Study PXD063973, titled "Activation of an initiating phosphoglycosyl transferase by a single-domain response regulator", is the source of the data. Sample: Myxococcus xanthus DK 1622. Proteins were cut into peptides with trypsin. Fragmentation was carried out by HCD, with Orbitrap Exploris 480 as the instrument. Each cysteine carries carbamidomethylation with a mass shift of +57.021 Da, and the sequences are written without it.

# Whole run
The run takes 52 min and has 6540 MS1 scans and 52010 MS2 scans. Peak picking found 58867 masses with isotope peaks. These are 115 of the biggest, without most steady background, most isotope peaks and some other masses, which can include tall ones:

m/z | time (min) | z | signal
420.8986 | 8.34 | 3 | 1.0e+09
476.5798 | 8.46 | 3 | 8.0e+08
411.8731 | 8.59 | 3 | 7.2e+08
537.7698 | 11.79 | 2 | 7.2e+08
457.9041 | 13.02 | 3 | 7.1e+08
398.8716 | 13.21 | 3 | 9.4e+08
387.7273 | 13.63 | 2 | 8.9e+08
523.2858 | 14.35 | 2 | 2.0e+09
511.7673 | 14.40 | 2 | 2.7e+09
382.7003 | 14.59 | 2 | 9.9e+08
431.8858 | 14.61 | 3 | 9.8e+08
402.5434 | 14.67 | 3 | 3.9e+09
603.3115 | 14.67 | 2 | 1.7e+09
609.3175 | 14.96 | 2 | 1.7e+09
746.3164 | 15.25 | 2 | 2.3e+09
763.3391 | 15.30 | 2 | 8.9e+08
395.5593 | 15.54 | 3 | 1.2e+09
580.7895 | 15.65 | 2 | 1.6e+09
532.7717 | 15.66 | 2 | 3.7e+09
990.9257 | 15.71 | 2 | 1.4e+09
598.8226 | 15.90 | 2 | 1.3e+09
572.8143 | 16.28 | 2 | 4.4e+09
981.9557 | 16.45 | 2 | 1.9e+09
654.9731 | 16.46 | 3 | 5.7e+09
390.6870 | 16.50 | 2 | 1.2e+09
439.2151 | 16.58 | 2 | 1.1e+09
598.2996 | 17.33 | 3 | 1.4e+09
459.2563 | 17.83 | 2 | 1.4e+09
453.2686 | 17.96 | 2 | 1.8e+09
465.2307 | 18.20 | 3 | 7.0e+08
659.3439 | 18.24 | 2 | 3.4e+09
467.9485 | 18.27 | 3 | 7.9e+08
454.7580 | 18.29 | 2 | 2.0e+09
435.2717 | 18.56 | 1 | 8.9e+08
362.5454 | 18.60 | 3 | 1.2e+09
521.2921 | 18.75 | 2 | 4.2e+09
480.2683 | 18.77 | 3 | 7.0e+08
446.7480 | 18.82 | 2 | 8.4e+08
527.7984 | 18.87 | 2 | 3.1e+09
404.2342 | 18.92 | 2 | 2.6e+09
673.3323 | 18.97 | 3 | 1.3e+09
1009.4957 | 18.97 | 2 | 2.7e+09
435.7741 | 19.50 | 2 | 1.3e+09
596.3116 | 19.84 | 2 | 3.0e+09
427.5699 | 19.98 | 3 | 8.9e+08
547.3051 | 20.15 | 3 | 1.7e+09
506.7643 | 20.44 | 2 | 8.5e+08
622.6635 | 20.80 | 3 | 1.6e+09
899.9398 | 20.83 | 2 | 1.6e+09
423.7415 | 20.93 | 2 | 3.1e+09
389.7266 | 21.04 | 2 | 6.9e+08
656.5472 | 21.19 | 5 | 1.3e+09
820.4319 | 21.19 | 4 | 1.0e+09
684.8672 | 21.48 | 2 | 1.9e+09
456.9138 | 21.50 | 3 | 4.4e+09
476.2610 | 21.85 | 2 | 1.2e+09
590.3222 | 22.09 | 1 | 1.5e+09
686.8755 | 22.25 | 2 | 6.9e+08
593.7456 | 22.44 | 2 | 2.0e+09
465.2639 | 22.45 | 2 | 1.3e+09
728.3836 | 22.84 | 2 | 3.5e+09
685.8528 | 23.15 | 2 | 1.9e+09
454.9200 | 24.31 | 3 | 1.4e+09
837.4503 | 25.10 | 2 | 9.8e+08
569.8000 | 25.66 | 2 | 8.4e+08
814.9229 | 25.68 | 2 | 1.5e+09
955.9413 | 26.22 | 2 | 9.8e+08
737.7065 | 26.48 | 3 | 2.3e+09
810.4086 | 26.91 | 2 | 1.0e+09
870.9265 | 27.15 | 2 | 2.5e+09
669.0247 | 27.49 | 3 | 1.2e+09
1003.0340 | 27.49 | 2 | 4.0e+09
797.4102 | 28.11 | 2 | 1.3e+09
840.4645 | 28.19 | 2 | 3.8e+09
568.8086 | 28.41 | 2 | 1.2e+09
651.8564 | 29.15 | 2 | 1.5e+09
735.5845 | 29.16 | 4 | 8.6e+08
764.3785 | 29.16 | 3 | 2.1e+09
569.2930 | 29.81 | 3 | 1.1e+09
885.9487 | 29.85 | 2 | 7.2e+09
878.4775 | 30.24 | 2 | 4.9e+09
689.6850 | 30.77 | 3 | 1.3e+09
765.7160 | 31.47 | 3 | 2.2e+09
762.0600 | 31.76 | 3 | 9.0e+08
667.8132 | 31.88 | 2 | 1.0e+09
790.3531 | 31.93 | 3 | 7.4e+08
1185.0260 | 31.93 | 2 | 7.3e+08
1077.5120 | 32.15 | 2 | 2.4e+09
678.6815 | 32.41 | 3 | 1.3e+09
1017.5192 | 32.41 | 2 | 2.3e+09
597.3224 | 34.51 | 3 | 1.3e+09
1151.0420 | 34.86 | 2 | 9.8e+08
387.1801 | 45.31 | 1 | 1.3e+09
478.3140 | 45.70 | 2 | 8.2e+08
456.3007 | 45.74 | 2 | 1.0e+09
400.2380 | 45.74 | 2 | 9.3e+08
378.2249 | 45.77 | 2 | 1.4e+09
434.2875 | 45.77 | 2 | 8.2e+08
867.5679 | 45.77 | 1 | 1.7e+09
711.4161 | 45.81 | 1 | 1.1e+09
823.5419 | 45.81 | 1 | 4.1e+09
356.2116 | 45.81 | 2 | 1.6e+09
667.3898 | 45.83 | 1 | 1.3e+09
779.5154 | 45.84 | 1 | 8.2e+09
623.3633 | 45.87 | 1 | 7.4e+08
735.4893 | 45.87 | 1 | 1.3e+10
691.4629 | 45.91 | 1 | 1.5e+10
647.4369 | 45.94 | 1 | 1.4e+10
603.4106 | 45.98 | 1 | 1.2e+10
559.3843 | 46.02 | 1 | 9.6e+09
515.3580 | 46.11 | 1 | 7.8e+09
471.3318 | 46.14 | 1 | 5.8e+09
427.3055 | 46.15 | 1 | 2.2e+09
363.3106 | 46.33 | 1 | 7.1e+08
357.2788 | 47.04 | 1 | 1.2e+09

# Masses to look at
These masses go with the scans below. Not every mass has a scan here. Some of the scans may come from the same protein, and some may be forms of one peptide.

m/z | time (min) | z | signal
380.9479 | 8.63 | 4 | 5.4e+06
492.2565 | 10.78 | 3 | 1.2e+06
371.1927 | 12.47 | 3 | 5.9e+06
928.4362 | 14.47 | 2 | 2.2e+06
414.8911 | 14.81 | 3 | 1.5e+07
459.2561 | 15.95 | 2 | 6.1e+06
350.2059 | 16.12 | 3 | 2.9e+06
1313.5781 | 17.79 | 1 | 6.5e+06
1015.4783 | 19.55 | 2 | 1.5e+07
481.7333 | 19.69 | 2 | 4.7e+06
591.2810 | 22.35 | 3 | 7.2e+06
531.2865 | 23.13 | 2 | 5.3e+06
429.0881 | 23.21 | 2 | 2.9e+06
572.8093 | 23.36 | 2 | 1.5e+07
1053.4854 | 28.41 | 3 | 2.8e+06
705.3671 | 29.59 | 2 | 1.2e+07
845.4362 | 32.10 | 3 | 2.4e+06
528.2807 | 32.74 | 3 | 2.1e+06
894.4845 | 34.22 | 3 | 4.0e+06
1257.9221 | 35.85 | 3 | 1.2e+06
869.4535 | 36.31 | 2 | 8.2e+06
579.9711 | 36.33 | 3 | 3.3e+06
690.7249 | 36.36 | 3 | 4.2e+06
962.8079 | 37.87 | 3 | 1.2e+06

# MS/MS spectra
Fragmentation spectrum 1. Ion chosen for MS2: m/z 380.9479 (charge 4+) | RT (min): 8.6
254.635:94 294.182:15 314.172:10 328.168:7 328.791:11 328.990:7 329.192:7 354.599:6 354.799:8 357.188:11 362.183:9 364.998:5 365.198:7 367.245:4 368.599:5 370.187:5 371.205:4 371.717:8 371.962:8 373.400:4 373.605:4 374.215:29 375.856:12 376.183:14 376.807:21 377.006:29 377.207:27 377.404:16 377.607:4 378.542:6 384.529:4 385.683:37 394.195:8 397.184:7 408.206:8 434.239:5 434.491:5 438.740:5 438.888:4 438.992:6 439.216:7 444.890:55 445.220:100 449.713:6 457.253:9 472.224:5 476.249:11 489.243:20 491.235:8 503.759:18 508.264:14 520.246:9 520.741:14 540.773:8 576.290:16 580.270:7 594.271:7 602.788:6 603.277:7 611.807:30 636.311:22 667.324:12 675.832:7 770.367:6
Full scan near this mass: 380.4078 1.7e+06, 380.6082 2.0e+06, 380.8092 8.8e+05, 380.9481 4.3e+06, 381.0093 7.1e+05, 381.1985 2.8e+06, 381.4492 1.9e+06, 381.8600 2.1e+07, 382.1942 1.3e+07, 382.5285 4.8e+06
Fragment matches: 294.182 = y2+ +FK; 476.249 = y7++; 540.773 = y8++ +E; 576.290 = y9++ +A; 384.529 = y9+++; 611.807 = y10++ +A; 408.206 = y10+++; 675.832 = y11++ +Q; 667.324 = y11-NH3++
What it could be:
1. AVQAAEKDREEFK - fairly confident
Source protein: Protein GrpE (grpE, Q1D4B8)
Another precursor seems to contribute: HRVDFDQAR (3+), giving 374.215 = y3+; 489.243 = y4+; 508.264 = b4+; 636.311 = y5+

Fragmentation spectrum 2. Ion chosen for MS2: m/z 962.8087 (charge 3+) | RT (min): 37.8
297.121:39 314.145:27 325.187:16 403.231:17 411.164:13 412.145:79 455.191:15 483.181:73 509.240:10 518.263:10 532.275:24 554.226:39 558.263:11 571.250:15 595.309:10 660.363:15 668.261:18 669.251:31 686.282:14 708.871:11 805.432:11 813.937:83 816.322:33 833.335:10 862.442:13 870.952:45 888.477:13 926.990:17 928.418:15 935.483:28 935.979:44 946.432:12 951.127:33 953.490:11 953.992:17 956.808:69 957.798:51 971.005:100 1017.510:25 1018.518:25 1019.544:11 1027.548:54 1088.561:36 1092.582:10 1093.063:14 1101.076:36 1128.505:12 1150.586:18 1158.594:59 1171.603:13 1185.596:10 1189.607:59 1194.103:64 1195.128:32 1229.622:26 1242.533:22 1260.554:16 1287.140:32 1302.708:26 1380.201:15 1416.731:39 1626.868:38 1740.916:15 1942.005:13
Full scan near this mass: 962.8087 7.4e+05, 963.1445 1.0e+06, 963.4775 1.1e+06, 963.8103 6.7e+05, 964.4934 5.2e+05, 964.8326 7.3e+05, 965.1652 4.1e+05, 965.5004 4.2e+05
Fragment matches: 403.231 = y3+ +LDR; 532.275 = y4+ +E; 660.363 = y5+ +K; 888.477 = y7+ +EV; 1017.510 = y8+ +E; 1088.561 = y9+ +A; 1189.607 = y10+ +T; 595.309 = y10++; 1302.708 = y11+ +L; 1416.731 = y12+ +N; 708.871 = y12++; 1626.868 = y14+ +PL; 813.937 = y14++; 1740.916 = y15+ +N; 870.952 = y15++; 935.483 = y16++ +E; 971.005 = y17++ +A; 1027.548 = y18++ +L; 1101.076 = y19++ +F; 1158.594 = y20++ +D; 1194.103 = y21++ +A; 1229.622 = y22++ +A; 1287.140 = y23++ +D; 314.145 = b3+ +QGQ; 571.250 = b6+ +DAA; 686.282 = b7+ +D; 833.335 = b8+ +F; 946.432 = b9+ +L; 1260.554 = b12+ +AEN; 1171.603 = y10-H2O+; 805.432 = y14-NH3++; 862.442 = y15-NH3++; 1018.518 = y18-H2O++; 1092.582 = y19-NH3++; 1185.596 = y21-NH3++; 297.121 = b3-NH3+; 411.164 = b4-H2O+; 412.145 = b4-NH3+; 483.181 = b5-NH3+; 554.226 = b6-NH3+; 668.261 = b7-H2O+; 669.251 = b7-NH3+; 816.322 = b8-NH3+; 928.418 = b9-H2O+; 1128.505 = b11-H2O+; 1242.533 = b12-H2O+; 956.808 = prec-H2O+++; 325.187 = internal NPL; 935.979 = y16++ 13C
What it could be:
1. QGQDAADFLAENPLNLTAEEVKELDR - confident
Source protein: Pesticin C-terminal domain-containing protein (MXAN_5156, Q1D214)

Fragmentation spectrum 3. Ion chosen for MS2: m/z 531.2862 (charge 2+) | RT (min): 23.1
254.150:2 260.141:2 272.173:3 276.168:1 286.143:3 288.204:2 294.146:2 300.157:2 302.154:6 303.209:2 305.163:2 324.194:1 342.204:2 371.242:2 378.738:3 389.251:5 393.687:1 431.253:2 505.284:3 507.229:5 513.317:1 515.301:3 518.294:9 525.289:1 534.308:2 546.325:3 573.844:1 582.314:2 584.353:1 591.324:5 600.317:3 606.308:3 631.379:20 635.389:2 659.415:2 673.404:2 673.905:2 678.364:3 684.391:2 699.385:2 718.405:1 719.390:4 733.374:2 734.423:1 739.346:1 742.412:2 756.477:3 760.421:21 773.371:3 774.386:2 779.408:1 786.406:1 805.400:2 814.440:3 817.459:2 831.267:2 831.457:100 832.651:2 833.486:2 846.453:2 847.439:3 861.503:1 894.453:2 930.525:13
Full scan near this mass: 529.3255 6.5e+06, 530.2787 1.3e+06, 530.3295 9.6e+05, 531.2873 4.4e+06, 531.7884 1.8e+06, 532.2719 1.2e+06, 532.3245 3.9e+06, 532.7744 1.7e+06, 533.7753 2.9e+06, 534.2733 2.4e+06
Fragment matches: 288.204 = y2+ +LR; 389.251 = y3+ +T; 518.294 = y4+ +E; 631.379 = y5+ +L; 760.421 = y6+ +E; 831.457 = y7+ +A; 930.525 = y8+ +V; 302.154 = b3+ +MVA; 371.242 = y3-H2O+; 742.412 = y6-H2O+; 814.440 = y7-NH3+; 300.157 = internal VAE
What it could be:
1. MVAELETLR - confident
Source protein: Protein GrpE (grpE, Q1D4B8)
Another precursor seems to contribute: KWDAVVDTSGYVPR (3+), giving 272.173 = y2+; 534.308 = y4+; 591.324 = y5+; 600.317 = b5+; 699.385 = b6+; 779.408 = y7+

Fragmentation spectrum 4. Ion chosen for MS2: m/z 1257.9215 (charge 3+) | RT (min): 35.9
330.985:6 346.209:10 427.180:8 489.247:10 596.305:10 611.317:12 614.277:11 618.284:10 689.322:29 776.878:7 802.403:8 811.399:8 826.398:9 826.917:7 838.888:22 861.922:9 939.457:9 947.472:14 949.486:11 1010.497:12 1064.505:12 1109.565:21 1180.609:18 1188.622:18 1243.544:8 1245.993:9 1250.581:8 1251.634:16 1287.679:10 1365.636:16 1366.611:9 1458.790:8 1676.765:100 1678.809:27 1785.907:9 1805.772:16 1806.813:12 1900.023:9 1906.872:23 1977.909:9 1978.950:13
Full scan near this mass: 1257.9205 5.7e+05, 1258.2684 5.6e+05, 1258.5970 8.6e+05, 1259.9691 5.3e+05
Fragment matches: 489.247 = y4+; 618.284 = y5+ +E; 689.322 = y6+ +A; 802.403 = y7+ +I; 949.486 = y8+ +F; 1064.505 = y9+ +D; 1250.581 = y10+ +W; 1365.636 = y11+ +D; 1676.765 = y14+ +PDV; 838.888 = y14++; 1805.772 = y15+ +E; 1906.872 = y16+ +T; 1977.909 = y17+ +A; 611.317 = b6+; 811.399 = b8+ +EA; 939.457 = b9+ +Q; 1010.497 = b10+ +A; 1109.565 = b11+ +V; 1180.609 = b12+ +A; 1251.634 = b13+ +A; 596.305 = internal PAVEAQ
What it could be:
1. QSQPAVEAQAVAAEDGVAAATEPDVDWDFIAEQEGR as its M+1 isotope - confident
Source protein: Pesticin C-terminal domain-containing protein (MXAN_5156, Q1D214)

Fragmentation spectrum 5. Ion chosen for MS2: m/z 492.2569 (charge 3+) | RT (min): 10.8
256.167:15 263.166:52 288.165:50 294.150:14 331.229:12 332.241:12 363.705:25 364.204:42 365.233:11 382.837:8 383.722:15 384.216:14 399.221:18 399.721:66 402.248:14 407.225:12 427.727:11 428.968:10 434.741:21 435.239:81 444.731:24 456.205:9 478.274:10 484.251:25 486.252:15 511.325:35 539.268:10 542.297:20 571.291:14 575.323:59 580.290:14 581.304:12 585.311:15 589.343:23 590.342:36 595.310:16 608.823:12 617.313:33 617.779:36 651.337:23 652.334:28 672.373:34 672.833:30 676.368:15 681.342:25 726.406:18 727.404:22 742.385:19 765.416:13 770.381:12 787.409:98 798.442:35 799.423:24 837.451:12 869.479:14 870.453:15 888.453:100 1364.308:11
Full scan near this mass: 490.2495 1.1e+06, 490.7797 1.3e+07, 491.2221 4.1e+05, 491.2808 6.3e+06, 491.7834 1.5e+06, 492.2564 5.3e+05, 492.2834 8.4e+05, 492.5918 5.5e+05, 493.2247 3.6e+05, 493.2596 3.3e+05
Fragment matches: 294.150 = y2+ +M(+15.99)K; 478.274 = y4+ +AL; 575.323 = y5+ +P; 288.165 = y5++; 676.368 = y6+ +T; 617.313 = y11++; 681.342 = y12++ +Q; 511.325 = y5-CH4SO+; 256.167 = y5-CH4SO++; 727.404 = y7-CH4SO+; 585.311 = y11-CH4SO++; 672.833 = y12-NH3++; 486.252 = prec-H2O+++
What it could be:
1. LQKEQGDTPALM(+15.99)K - confident
Source protein: Peptidase, M48 (Ste24 endopeptidase) family (MXAN_5933, Q1CZV3)

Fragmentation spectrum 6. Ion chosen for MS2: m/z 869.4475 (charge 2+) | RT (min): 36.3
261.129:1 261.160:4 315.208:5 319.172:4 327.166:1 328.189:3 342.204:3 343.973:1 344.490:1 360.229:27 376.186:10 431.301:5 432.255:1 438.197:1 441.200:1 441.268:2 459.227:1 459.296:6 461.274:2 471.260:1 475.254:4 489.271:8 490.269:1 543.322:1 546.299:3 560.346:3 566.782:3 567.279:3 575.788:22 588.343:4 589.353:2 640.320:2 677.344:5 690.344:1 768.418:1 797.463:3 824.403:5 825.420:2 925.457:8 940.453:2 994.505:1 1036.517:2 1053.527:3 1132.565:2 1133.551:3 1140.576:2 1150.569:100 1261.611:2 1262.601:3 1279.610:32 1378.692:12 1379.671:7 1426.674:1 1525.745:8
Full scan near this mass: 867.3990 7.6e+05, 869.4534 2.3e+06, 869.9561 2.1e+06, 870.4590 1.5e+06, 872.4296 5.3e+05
Fragment matches: 319.172 = y3+ +SGR; 432.255 = y4+ +L; 546.299 = y5+ +N; 677.344 = y6+ +M; 824.403 = y7+ +F; 925.457 = y8+ +T; 1053.527 = y9+ +Q; 1150.569 = y10+ +P; 575.788 = y10++; 1279.610 = y11+ +E; 640.320 = y11++; 1378.692 = y12+ +V; 1525.745 = y13+ +F; 360.229 = b3+ +VLF; 459.296 = b4+ +V; 588.343 = b5+ +E; 1132.565 = y10-H2O+; 1133.551 = y10-NH3+; 566.782 = y10-H2O++; 567.279 = y10-NH3++; 1261.611 = y11-H2O+; 1262.601 = y11-NH3+; 431.301 = a4+; 560.346 = a5+; 261.160 = internal LF; 327.166 = internal PQT; 376.186 = internal FVE; 489.271 = internal LFVE
What it could be:
1. VLFVEPQTFMNLSGR - fairly confident
Source protein: Peptidyl-tRNA hydrolase (pth, Q1D292)

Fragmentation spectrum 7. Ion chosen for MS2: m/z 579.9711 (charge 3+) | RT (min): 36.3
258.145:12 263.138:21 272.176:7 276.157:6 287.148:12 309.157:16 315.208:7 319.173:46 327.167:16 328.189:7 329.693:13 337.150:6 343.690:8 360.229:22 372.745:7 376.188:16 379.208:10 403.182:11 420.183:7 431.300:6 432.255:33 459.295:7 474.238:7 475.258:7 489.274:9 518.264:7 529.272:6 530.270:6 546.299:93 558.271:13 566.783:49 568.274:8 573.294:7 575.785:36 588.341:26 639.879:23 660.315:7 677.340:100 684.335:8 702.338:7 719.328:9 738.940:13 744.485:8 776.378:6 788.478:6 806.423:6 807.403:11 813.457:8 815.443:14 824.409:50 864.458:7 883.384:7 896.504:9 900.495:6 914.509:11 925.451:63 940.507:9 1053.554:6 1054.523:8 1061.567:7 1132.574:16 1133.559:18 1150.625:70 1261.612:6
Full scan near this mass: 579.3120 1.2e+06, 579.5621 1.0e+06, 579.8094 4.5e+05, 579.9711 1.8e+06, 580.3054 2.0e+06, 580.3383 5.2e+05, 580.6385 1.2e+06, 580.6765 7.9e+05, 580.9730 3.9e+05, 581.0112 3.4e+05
The same neutral mass as scan 6, at another charge and at about the same time. The peaks in common include that scan's b5+, y3+, y4+, y5+, y6+, y7+, y8+ and y10++.
Fragment matches: 319.173 = y3+ +SGR; 432.255 = y4+ +L; 546.299 = y5+ +N; 677.340 = y6+ +M; 824.409 = y7+ +F; 925.451 = y8+ +T; 575.785 = y10++ +PQ; 360.229 = b3+ +VLF; 459.295 = b4+ +V; 588.341 = b5+ +E; 813.457 = b7+ +PQ; 914.509 = b8+ +T; 1061.567 = b9+ +F; 529.272 = y5-NH3+; 660.315 = y6-NH3+; 518.264 = y9-H2O++; 1132.574 = y10-H2O+; 1133.559 = y10-NH3+; 566.783 = y10-H2O++; 1261.612 = y11-H2O+; 896.504 = b8-H2O+; 431.300 = a4+; 258.145 = internal LSG; 309.157 = internal PQT-H2O; 327.167 = internal PQT; 376.188 = internal FVE; 474.238 = internal PQTF; 489.274 = internal LFVE
What it could be:
1. VLFVEPQTFMNLSGR - confident
Source protein: Peptidyl-tRNA hydrolase (pth, Q1D292)

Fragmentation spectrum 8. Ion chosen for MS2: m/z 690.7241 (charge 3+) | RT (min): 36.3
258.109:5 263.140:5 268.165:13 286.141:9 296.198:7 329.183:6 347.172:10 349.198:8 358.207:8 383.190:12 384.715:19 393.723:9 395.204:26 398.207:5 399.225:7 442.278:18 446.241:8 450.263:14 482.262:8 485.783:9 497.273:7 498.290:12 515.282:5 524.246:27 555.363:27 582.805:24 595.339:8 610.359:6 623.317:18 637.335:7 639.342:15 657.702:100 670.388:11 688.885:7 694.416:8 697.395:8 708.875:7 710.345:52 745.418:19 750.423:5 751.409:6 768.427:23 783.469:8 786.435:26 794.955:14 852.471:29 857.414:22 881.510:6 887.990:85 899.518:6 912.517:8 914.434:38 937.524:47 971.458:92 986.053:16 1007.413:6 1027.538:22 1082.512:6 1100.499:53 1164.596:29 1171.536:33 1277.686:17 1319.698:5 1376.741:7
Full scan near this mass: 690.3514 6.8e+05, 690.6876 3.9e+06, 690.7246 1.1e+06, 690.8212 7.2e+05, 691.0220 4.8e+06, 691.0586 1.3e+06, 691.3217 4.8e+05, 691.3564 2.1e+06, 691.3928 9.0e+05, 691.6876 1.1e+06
Fragment matches: 442.278 = y4+; 555.363 = y5+ +L; 670.388 = y6+ +D; 783.469 = y7+ +L; 912.517 = y8+ +E; 1027.538 = y9+ +D; 1164.596 = y10+ +H; 582.805 = y10++; 1277.686 = y11+ +I; 639.342 = y11++; 1376.741 = y12+ +V; 688.885 = y12++; 745.418 = y13++ +L; 794.955 = y14++ +V; 852.471 = y15++ +D; 887.990 = y16++ +A; 937.524 = y17++ +V; 986.053 = y18++ +P; 657.702 = y18+++; 296.198 = b3+ +VPV; 482.262 = b5+ +AD; 694.416 = b7+ +VL; 786.435 = y14-NH3++; 268.165 = internal PVA; 286.141 = internal VAD; 383.190 = internal PVAD; 399.225 = internal ADVL
What it could be:
1. VPVADVLVIHDELDLPLGR - confident
Source protein: Peptidyl-tRNA hydrolase (pth, Q1D292)
Another precursor seems to contribute: VQTSVLSALAEGGFSVEGYR (3+), giving 329.183 = b3+; 395.204 = y3+; 515.282 = b5+; 524.246 = y4+; 623.317 = y5+; 710.345 = y6+; 857.414 = y7+; 899.518 = b9+; 914.434 = y8+; 971.458 = y9+; 1100.499 = y10+; 1171.536 = y11+

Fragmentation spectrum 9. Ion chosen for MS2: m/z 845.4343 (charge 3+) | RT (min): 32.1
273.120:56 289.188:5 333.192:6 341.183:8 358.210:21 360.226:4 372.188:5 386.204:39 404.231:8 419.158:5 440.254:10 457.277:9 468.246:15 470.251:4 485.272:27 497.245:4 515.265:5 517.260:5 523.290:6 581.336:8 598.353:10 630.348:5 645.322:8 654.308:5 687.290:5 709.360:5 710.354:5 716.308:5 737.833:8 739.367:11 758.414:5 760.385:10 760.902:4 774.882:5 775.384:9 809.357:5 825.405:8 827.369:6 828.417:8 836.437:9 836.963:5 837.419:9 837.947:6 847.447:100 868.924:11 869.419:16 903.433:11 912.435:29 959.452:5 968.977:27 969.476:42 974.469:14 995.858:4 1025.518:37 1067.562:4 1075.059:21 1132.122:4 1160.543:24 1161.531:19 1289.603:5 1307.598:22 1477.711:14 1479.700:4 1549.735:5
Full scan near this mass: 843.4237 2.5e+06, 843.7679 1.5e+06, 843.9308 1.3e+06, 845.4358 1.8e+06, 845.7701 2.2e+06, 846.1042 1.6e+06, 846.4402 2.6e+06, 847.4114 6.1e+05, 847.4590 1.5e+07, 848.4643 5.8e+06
Fragment matches: 289.188 = y3+ +AAK; 360.226 = y4+ +A; 523.290 = y5+ +Y; 709.360 = y7+ +AD; 903.433 = y9+ +GH; 974.469 = y10+ +A; 1160.543 = y12+ +GE; 1307.598 = y13+ +F; 654.308 = y13++; 1477.711 = y15+ +GL; 739.367 = y15++; 774.882 = y16++ +A; 825.405 = y17++ +T; 868.924 = y18++ +S; 912.435 = y19++ +S; 968.977 = y20++ +I; 1025.518 = y21++ +I; 1075.059 = y22++ +V; 273.120 = b3+ +TGN; 386.204 = b4+ +I; 485.272 = b5+ +V; 598.353 = b6+ +I; 1289.603 = y13-H2O+; 468.246 = b5-NH3+; 581.336 = b6-NH3+; 358.210 = a4+; 457.277 = a5+; 869.419 = y18++ 13C; 969.476 = y20++ 13C
What it could be:
1. TGNIVIISSTAGLFGEAGHADYAAAK - confident
Source protein: NAD dependent epimerase/dehydratase family protein (MXAN_4370, Q1D480)

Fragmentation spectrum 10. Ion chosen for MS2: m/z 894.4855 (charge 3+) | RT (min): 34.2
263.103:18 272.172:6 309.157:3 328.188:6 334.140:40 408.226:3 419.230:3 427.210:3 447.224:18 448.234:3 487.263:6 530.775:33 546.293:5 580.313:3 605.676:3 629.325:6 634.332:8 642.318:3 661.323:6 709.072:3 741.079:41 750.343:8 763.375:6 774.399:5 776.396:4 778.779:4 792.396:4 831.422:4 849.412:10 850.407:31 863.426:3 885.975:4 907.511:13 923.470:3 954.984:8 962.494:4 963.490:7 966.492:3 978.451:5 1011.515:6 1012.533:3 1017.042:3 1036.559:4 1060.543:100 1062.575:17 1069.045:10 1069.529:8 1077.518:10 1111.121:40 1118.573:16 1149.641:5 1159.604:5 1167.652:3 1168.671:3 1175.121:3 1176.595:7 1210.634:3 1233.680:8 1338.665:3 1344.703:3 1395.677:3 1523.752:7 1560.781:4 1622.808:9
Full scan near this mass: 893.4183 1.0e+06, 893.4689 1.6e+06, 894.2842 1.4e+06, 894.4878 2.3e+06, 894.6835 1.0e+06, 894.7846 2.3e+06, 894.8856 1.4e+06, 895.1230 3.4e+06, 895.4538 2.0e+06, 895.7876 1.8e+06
Fragment matches: none
What it could be: unassigned

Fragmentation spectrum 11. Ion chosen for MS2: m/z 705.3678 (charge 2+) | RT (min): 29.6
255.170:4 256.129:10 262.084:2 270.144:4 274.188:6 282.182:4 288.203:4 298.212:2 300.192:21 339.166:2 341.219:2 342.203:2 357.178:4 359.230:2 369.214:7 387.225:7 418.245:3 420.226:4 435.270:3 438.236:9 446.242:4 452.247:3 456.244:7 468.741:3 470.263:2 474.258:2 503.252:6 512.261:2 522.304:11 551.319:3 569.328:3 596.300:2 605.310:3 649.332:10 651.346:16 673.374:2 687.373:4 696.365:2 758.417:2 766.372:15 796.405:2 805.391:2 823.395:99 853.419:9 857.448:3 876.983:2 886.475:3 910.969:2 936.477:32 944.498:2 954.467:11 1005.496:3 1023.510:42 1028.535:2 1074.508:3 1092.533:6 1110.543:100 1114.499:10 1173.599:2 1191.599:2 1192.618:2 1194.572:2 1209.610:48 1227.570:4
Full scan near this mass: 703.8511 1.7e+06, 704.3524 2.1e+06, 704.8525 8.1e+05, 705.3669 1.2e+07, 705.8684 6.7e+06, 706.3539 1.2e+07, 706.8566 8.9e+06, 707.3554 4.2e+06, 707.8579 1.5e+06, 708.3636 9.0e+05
Fragment matches: 288.203 = y2+ +IR; 435.270 = y3+ +F; 522.304 = y4+ +S; 651.346 = y5+ +E; 766.372 = y6+ +D; 823.395 = y7+ +G; 936.477 = y8+ +L; 468.741 = y8++; 1023.510 = y9+ +S; 512.261 = y9++; 1110.543 = y10+ +S; 1209.610 = y11+ +V; 605.310 = y11++; 300.192 = b3+ +SIV; 387.225 = b4+ +S; 474.258 = b5+ +S; 418.245 = y3-NH3+; 805.391 = y7-H2O+; 1005.496 = y9-H2O+; 503.252 = y9-H2O++; 1092.533 = y10-H2O+; 1191.599 = y11-H2O+; 596.300 = y11-H2O++; 282.182 = b3-H2O+; 369.214 = b4-H2O+; 456.244 = b5-H2O+; 569.328 = b6-H2O+; 359.230 = a4+; 696.365 = prec-H2O++
What it could be:
1. SIVSSLGDESFIR - confident
Source protein: Peptidyl-tRNA hydrolase (pth, Q1D292)
Another precursor seems to contribute: ALLCTGFPYDVR (2+), giving 274.188 = y2+; 298.212 = b3+; 649.332 = y5+; 853.419 = y7+; 954.467 = y8+; 1114.499 = y9+

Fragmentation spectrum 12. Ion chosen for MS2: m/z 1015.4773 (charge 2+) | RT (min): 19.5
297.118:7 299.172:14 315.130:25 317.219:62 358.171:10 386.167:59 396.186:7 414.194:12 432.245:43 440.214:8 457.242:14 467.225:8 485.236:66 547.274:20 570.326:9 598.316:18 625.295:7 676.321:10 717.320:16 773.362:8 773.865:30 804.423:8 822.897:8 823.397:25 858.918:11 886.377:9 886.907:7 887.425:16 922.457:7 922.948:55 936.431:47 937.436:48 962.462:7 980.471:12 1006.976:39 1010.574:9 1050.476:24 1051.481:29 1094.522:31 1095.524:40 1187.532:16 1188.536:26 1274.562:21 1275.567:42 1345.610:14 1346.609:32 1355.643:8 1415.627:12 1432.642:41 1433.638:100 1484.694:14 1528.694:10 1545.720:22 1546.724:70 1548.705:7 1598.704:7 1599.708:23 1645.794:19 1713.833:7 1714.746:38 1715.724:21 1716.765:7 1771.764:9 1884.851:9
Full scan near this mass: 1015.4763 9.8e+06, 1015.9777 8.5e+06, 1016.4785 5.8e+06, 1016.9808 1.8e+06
Fragment matches: none
What it could be: unassigned

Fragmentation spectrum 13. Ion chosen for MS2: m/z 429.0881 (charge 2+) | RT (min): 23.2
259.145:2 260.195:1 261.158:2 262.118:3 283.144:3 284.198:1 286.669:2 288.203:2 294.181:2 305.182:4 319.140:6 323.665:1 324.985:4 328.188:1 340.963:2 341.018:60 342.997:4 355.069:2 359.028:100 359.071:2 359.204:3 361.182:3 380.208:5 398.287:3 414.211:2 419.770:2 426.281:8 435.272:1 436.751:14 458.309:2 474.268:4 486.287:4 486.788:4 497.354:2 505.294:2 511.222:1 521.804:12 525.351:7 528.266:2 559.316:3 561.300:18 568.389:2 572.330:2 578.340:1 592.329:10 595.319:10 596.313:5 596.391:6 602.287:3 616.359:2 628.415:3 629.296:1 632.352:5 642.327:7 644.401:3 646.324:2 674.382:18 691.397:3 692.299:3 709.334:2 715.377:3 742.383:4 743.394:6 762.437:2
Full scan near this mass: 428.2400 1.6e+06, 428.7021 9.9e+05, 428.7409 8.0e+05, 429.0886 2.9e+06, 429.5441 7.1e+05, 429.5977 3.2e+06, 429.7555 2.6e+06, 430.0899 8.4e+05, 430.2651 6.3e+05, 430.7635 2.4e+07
Fragment matches: none
What it could be: none found

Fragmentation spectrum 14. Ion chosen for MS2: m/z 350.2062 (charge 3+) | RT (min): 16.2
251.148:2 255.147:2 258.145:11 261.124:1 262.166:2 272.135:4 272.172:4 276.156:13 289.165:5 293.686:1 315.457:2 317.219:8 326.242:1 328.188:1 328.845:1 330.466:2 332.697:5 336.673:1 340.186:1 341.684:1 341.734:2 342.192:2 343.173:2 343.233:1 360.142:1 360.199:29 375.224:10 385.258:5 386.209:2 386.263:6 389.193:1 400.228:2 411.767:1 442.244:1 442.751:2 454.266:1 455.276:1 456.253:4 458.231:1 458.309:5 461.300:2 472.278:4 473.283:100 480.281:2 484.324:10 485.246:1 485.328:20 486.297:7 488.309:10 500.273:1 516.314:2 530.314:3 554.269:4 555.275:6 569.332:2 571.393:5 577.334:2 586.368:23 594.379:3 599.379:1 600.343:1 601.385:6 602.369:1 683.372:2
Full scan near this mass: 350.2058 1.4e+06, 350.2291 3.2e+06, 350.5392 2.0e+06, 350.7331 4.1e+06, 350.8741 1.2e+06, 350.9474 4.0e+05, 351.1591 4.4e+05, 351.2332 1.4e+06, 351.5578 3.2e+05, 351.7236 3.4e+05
Fragment matches: 317.219 = y3+ +LGK; 480.281 = y4+ +Y; 577.334 = y5+ +P; 343.233 = b3+ +TKL; 472.278 = b4+ +E; 569.332 = b5+ +P; 454.266 = b4-H2O+; 442.751 = b8-H2O++
What it could be:
1. TKLEPYLGK - fairly confident
Source protein: Pesticin C-terminal domain-containing protein (MXAN_5156, Q1D214)

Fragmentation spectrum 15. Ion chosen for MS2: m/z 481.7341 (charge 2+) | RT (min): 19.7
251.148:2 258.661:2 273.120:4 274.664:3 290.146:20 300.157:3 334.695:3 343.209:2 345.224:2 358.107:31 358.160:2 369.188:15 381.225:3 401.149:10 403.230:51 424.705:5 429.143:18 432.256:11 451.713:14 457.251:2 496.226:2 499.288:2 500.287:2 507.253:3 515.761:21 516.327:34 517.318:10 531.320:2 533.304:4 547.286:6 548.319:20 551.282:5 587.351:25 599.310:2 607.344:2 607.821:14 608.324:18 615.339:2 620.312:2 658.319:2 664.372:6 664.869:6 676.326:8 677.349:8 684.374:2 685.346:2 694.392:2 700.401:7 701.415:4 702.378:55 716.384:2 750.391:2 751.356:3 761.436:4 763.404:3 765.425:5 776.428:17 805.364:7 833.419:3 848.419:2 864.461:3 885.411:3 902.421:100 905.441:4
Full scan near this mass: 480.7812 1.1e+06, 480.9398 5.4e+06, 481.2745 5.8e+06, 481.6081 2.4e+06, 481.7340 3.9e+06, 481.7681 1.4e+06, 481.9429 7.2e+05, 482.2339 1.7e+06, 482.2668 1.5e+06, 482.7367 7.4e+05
Fragment matches: 290.146 = y2+ +DR; 403.230 = y3+ +I; 258.661 = y4++ +L; 587.351 = y5+ +A; 702.378 = y6+ +D; 833.419 = y7+ +M; 273.120 = y2-NH3+; 499.288 = y4-NH3+; 684.374 = y6-H2O+; 685.346 = y6-NH3+; 358.107 = b3-H2O+; 429.143 = b4-H2O+; 300.157 = internal DAL
What it could be:
1. EMDALIDR - confident
Source protein: Peptidyl-tRNA hydrolase (pth, Q1D292)
Another precursor seems to contribute: LILAKPEEDSLGR (3+), giving 345.224 = y3+; 432.256 = y4+; 547.286 = y5+; 676.326 = y6+; 805.364 = y7+; 902.421 = y8+

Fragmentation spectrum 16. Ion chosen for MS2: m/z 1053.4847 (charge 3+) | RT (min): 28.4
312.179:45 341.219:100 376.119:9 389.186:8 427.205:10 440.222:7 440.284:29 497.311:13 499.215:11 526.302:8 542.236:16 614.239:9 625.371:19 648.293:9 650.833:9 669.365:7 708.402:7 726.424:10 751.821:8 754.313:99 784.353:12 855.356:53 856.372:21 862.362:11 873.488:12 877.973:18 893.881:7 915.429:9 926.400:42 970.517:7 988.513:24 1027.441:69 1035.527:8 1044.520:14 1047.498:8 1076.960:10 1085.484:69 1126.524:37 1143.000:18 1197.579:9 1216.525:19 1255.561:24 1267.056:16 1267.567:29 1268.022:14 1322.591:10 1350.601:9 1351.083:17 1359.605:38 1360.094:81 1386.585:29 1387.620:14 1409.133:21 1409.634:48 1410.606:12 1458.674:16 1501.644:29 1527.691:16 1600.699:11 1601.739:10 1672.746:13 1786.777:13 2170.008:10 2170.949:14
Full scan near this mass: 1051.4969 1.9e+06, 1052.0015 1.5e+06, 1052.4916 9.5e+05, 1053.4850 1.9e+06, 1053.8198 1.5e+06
Fragment matches: 312.179 = y2+ +HR; 427.205 = y3+ +D; 542.236 = y4+ +D; 754.313 = y6+ +PD; 855.356 = y7+ +T; 926.400 = y8+ +A; 1027.441 = y9+ +T; 1126.524 = y10+ +V; 1255.561 = y11+ +E; 1386.585 = y12+ +M; 1501.644 = y13+ +D; 1600.699 = y14+ +V; 1786.777 = y16+ +DA; 893.881 = y16++; 1085.484 = y20++; 1143.000 = y21++ +D; 1216.525 = y22++ +F; 1267.056 = y23++ +T; 1359.605 = y25++ +GQ; 1409.133 = y26++ +V; 1458.674 = y27++ +V; 341.219 = b3+ +LQV; 440.284 = b4+ +V; 497.311 = b5+ +G; 625.371 = b6+ +Q; 726.424 = b7+ +T; 873.488 = b8+ +F; 988.513 = b9+ +D; 1076.960 = y20-NH3++; 1322.591 = y24-NH3++; 1350.601 = y25-H2O++; 1351.083 = y25-NH3++; 708.402 = b7-H2O+; 970.517 = b9-H2O+; 1047.498 = prec-NH3+++; 376.119 = internal DME; 499.215 = internal PNTAD; 1267.567 = y23++ 13C; 1409.634 = y26++ 13C
What it could be:
1. LQVVGQTFDPNTADAVDMEVTATPDDDHR as its M+1 isotope - confident
Source protein: Protein GrpE (grpE, Q1D4B8)

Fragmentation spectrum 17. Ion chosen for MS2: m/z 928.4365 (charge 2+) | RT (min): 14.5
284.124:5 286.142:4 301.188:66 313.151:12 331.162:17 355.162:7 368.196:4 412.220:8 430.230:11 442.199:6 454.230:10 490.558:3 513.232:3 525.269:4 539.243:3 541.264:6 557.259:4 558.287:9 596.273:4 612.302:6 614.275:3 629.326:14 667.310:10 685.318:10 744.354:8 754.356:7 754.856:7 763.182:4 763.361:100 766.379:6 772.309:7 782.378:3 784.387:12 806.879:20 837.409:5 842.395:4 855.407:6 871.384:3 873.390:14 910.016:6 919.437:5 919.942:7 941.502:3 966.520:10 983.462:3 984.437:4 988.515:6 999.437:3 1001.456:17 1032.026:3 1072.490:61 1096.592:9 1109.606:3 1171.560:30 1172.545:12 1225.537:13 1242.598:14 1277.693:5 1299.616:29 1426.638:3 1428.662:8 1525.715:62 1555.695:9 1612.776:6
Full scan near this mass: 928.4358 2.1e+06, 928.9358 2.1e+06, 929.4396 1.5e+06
Fragment matches: 301.188 = y3+ +PGK; 430.230 = y4+ +E; 558.287 = y6+ +GA; 629.326 = y7+ +A; 744.354 = y8+ +D; 873.390 = y9+ +E; 1001.456 = y10+ +Q; 1072.490 = y11+ +A; 1171.560 = y12+ +V; 1242.598 = y13+ +A; 1299.616 = y14+ +G; 1428.662 = y15+ +E; 1525.715 = y16+ +P; 763.361 = y16++; 806.879 = y17++ +S; 842.395 = y18++ +A; 331.162 = b4+; 557.259 = b6+ +PE; 614.275 = b7+ +G; 685.318 = b8+ +A; 784.387 = b9+ +V; 1426.638 = b16+; 1555.695 = b17+ +E; 412.220 = y4-H2O+; 541.264 = y6-NH3+; 612.302 = y7-NH3+; 984.437 = y10-NH3+; 754.356 = y16-H2O++; 754.856 = y16-NH3++; 313.151 = b4-H2O+; 539.243 = b6-H2O+; 596.273 = b7-H2O+; 667.310 = b8-H2O+; 766.379 = b9-H2O+; 837.409 = b10-H2O+; 919.437 = prec-H2O++; 284.124 = internal PEG; 355.162 = internal PEGA; 454.230 = internal PEGAV; 525.269 = internal PEGAVA; 919.942 = prec-H2O++ 13C
What it could be:
1. TAASPEGAVAQEDAGAEPGK - confident
Source protein: ABC transporter ATP-binding protein (BHS09_35860, A0A4Y6BD15)

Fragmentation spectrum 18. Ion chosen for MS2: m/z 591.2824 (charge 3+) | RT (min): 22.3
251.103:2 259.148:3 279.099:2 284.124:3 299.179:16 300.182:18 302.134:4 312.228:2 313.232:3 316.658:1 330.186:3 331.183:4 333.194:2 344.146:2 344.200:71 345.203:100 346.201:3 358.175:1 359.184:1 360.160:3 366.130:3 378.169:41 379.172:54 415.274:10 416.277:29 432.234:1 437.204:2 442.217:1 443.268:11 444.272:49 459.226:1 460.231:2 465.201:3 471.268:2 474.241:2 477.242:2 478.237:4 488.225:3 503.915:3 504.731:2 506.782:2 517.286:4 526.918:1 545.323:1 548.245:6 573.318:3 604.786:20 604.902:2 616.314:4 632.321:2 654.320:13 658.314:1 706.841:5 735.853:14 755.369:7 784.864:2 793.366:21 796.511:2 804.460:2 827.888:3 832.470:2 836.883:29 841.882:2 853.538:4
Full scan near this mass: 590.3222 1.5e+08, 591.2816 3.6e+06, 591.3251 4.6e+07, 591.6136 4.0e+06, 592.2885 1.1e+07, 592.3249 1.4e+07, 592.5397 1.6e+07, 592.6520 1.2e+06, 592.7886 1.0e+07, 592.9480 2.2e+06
Fragment matches: 517.286 = y4+; 259.148 = y4++; 632.321 = y5+ +D; 316.658 = y5++; 504.731 = y8++ +NFD; 548.245 = y9++ +S; 604.786 = y10++ +L; 654.320 = y11++ +V; 735.853 = y12++ +Y; 793.366 = y13++ +D; 836.883 = y14++ +S; 302.134 = b3+ +VSD; 465.201 = b4+ +Y; 784.864 = y13-NH3++; 827.888 = y14-H2O++; 284.124 = b3-H2O+; 437.204 = a4+; 366.130 = internal SDY; 378.169 = internal DYV
What it could be:
1. VSDYVLSNFDDGERR - confident
Source protein: Peptidyl-tRNA hydrolase (pth, Q1D292)

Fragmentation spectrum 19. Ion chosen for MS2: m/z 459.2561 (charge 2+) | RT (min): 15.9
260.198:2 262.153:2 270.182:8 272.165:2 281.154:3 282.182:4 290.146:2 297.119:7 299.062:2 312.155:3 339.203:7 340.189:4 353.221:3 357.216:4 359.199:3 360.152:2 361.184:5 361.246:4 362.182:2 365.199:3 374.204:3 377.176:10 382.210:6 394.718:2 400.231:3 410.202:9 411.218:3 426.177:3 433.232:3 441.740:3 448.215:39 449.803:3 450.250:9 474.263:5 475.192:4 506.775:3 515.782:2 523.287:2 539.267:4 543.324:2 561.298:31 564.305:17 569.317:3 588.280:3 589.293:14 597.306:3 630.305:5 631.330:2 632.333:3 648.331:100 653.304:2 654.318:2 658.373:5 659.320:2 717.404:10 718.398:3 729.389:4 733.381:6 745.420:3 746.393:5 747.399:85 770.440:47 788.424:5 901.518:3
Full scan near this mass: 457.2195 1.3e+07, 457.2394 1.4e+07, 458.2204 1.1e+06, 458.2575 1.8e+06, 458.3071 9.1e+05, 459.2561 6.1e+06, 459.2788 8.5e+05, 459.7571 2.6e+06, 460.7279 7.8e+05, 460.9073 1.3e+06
Fragment matches: 290.146 = y2+ +DR; 377.176 = y3+ +S; 448.215 = y4+ +A; 561.298 = y5+ +L; 281.154 = y5++; 648.331 = y6+ +S; 747.399 = y7+ +V; 374.204 = y7++; 270.182 = b3+ +AVV; 357.216 = b4+ +S; 360.152 = y3-NH3+; 729.389 = y7-H2O+; 365.199 = y7-H2O++; 339.203 = b4-H2O+; 450.250 = prec-H2O++
What it could be:
1. AVVSLASDR - confident
Source protein: NAD dependent epimerase/dehydratase family protein (MXAN_4370, Q1D480)

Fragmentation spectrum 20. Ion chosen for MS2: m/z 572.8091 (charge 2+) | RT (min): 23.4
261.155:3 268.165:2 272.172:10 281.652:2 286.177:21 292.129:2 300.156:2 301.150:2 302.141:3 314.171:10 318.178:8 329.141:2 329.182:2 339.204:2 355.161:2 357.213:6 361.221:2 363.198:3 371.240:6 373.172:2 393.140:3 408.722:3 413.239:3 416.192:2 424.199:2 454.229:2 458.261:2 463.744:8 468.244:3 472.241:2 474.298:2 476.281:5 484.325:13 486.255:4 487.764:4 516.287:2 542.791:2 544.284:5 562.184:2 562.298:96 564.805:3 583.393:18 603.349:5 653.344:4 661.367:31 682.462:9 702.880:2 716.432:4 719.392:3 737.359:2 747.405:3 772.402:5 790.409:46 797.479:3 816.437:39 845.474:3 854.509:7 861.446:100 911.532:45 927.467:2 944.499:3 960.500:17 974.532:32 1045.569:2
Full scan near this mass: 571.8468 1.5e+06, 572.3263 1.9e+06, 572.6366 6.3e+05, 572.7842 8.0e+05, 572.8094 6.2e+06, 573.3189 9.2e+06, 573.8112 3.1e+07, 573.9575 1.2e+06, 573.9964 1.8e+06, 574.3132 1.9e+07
Fragment matches: 816.437 = y7+; 408.722 = y7++; 329.182 = b3+ +(+42.01)-KSA; 661.367 = b6+ +FKG; 790.409 = b7+ +E; 927.467 = b8+ +H; 772.402 = b7-H2O+
What it could be:
1. (+42.01)-KSAFKGEHAK - tentative
2. K(+42.01)SAFKGEHAK - doubtful
Source protein: Alpha/beta hydrolase (BHS09_26650, A0AAE6G3I7)

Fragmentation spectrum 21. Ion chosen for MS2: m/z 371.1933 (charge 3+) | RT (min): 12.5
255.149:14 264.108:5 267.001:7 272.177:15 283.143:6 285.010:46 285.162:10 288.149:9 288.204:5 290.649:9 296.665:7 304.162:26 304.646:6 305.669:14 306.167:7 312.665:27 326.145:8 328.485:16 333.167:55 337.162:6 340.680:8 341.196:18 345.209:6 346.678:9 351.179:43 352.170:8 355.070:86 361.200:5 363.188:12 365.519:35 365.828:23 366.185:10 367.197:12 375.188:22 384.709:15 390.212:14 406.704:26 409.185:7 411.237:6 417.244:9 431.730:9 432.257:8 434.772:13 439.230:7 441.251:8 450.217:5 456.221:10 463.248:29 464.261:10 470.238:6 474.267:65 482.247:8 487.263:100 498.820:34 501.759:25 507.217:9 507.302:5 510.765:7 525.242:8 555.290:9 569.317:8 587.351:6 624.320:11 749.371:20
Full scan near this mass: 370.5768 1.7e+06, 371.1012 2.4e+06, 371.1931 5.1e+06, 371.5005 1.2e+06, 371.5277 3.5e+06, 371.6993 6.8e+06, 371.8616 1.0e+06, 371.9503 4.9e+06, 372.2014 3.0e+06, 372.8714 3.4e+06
Fragment matches: 390.212 = y3+ +TNR; 487.263 = y4+ +P; 624.320 = y5+ +H; 312.665 = y5++; 363.188 = y6++ +T; 406.704 = y7++ +S; 463.248 = y8++ +L; 470.238 = b4-H2O+; 272.177 = a2+; 365.519 = prec-NH3+++; 326.145 = internal STH; 439.230 = internal LSTH
What it could be:
1. WLSTHPTNR - confident
Source protein: Peptidase, M48 (Ste24 endopeptidase) family (MXAN_5933, Q1CZV3)
Another precursor seems to contribute: AQHTSLGLER (3+), giving 304.162 = y2+; 337.162 = b3+; 417.244 = y3+; 474.267 = y4+; 525.242 = b5+; 587.351 = y5+

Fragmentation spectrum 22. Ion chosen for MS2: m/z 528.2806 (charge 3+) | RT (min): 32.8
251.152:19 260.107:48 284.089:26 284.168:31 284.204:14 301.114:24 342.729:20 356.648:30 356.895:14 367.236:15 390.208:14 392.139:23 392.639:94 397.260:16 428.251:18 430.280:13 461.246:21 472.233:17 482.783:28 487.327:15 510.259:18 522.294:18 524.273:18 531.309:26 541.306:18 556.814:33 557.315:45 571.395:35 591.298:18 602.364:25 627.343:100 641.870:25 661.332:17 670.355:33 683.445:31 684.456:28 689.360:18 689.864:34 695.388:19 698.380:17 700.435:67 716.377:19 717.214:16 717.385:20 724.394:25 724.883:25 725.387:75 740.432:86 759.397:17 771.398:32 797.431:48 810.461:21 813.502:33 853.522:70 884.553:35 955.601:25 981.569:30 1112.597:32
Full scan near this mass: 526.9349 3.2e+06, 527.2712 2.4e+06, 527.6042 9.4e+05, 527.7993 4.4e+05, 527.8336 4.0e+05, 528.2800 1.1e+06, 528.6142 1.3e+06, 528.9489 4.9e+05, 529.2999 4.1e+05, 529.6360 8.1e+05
Fragment matches: 284.168 = y2+ +HK; 397.260 = y3+ +L; 627.343 = y5+ +TE; 740.432 = y6+ +L; 853.522 = y7+ +L; 981.569 = y8+ +Q; 1112.597 = y9+ +M; 556.814 = y9++; 641.870 = y11++ +AV; 301.114 = b3+ +NGE; 482.783 = y8-NH3++; 284.089 = b3-NH3+; 557.315 = y9++ 13C
What it could be:
1. NGEAVMQLLTELHK - confident
Source protein: ABC transporter ATP-binding protein (BHS09_35860, A0A4Y6BD15)

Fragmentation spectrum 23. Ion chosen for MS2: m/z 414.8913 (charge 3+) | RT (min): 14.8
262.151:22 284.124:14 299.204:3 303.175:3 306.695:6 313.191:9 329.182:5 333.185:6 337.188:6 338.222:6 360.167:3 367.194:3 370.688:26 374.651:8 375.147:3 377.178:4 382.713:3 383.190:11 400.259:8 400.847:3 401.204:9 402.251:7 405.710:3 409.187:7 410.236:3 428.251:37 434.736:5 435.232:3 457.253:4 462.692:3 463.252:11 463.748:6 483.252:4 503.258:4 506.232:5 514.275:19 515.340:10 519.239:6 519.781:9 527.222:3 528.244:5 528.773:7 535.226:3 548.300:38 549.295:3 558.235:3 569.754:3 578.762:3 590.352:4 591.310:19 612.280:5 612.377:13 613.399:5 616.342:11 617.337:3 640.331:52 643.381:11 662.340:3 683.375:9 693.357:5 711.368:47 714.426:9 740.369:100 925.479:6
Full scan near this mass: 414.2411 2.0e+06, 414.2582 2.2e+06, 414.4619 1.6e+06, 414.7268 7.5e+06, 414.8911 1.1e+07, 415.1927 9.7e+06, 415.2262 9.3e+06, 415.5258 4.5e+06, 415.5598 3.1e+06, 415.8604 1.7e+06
Fragment matches: 457.253 = y4+; 514.275 = y5+ +G; 740.369 = y7+ +PE; 370.688 = y7++; 434.736 = y8++ +K; 925.479 = y9+ +G; 463.252 = y9++; 548.300 = y11++ +GI; 284.124 = internal PEG
What it could be:
1. FGIGKPEGPNAR - confident
Source protein: Peptidyl-tRNA hydrolase (pth, Q1D292)
Another precursor seems to contribute: KAEVPDAV (2+), giving 329.182 = b3+; 401.204 = y4+; 428.251 = b4+; 640.331 = b6+; 711.368 = b7+

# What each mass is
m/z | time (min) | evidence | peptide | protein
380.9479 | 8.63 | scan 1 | AVQAAEKDREEFK | grpE
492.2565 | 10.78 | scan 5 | LQKEQGDTPALM(+15.99)K | Peptidase, M48 (Ste24 endopeptidase) family (Q1CZV3)
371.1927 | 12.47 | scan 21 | WLSTHPTNR | Peptidase, M48 (Ste24 endopeptidase) family (Q1CZV3)
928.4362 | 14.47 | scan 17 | TAASPEGAVAQEDAGAEPGK | ABC transporter ATP-binding protein (A0A4Y6BD15)
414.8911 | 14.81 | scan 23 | FGIGKPEGPNAR | pth
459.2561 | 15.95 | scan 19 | AVVSLASDR | NAD dependent epimerase/dehydratase family protein (Q1D480)
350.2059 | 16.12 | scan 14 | TKLEPYLGK | Pesticin C-terminal domain-containing protein (Q1D214)
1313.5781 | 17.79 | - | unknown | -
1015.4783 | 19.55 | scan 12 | unknown | -
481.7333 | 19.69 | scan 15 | EMDALIDR | pth
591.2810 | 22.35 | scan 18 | VSDYVLSNFDDGERR | pth
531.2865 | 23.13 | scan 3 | MVAELETLR | grpE
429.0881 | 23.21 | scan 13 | unknown | -
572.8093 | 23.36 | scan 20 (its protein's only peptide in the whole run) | (+42.01)-KSAFKGEHAK (site uncertain) | Alpha/beta hydrolase (A0AAE6G3I7) (rests on one peptide)
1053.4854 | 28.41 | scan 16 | LQVVGQTFDPNTADAVDMEVTATPDDDHR as its M+1 isotope | grpE
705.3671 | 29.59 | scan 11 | SIVSSLGDESFIR | pth
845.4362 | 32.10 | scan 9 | TGNIVIISSTAGLFGEAGHADYAAAK | NAD dependent epimerase/dehydratase family protein (Q1D480)
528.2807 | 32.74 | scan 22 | NGEAVMQLLTELHK | ABC transporter ATP-binding protein (A0A4Y6BD15)
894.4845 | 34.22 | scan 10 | unknown | -
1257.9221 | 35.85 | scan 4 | QSQPAVEAQAVAAEDGVAAATEPDVDWDFIAEQEGR as its M+1 isotope | Pesticin C-terminal domain-containing protein (Q1D214)
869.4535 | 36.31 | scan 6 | VLFVEPQTFMNLSGR | pth
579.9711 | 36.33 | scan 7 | VLFVEPQTFMNLSGR | pth
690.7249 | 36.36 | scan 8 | VPVADVLVIHDELDLPLGR | pth
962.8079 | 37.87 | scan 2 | QGQDAADFLAENPLNLTAEEVKELDR | Pesticin C-terminal domain-containing protein (Q1D214)

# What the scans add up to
- Scans 1, 3 and 16: 3 peptides of Protein GrpE (grpE, Q1D4B8). These scans cover residues 54-62, 71-83 and 149-177 of its 209 residues.
- Scans 2, 4 and 14: 3 peptides of Pesticin C-terminal domain-containing protein (MXAN_5156, Q1D214). These scans cover residues 65-100 and 144-178 of its 280 residues.
- Scans 5 and 21: 2 peptides of Peptidase, M48 (Ste24 endopeptidase) family (MXAN_5933, Q1CZV3). These scans cover residues 218-239 of its 274 residues.
- Scans 6, 7, 8, 11, 15, 18 and 23: 6 peptides of Peptidyl-tRNA hydrolase (pth, Q1D292). These scans cover residues 56-70, 81-99, 116-128, 131-142 and 145-167 of its 191 residues.
- Scans 9 and 19: 2 peptides of NAD dependent epimerase/dehydratase family protein (MXAN_4370, Q1D480). These scans cover residues 133-158 and 226-234 of its 258 residues.
- Scans 17 and 22: 2 peptides of ABC transporter ATP-binding protein (BHS09_35860, A0A4Y6BD15). These scans cover residues 8-27 and 204-217 of its 253 residues.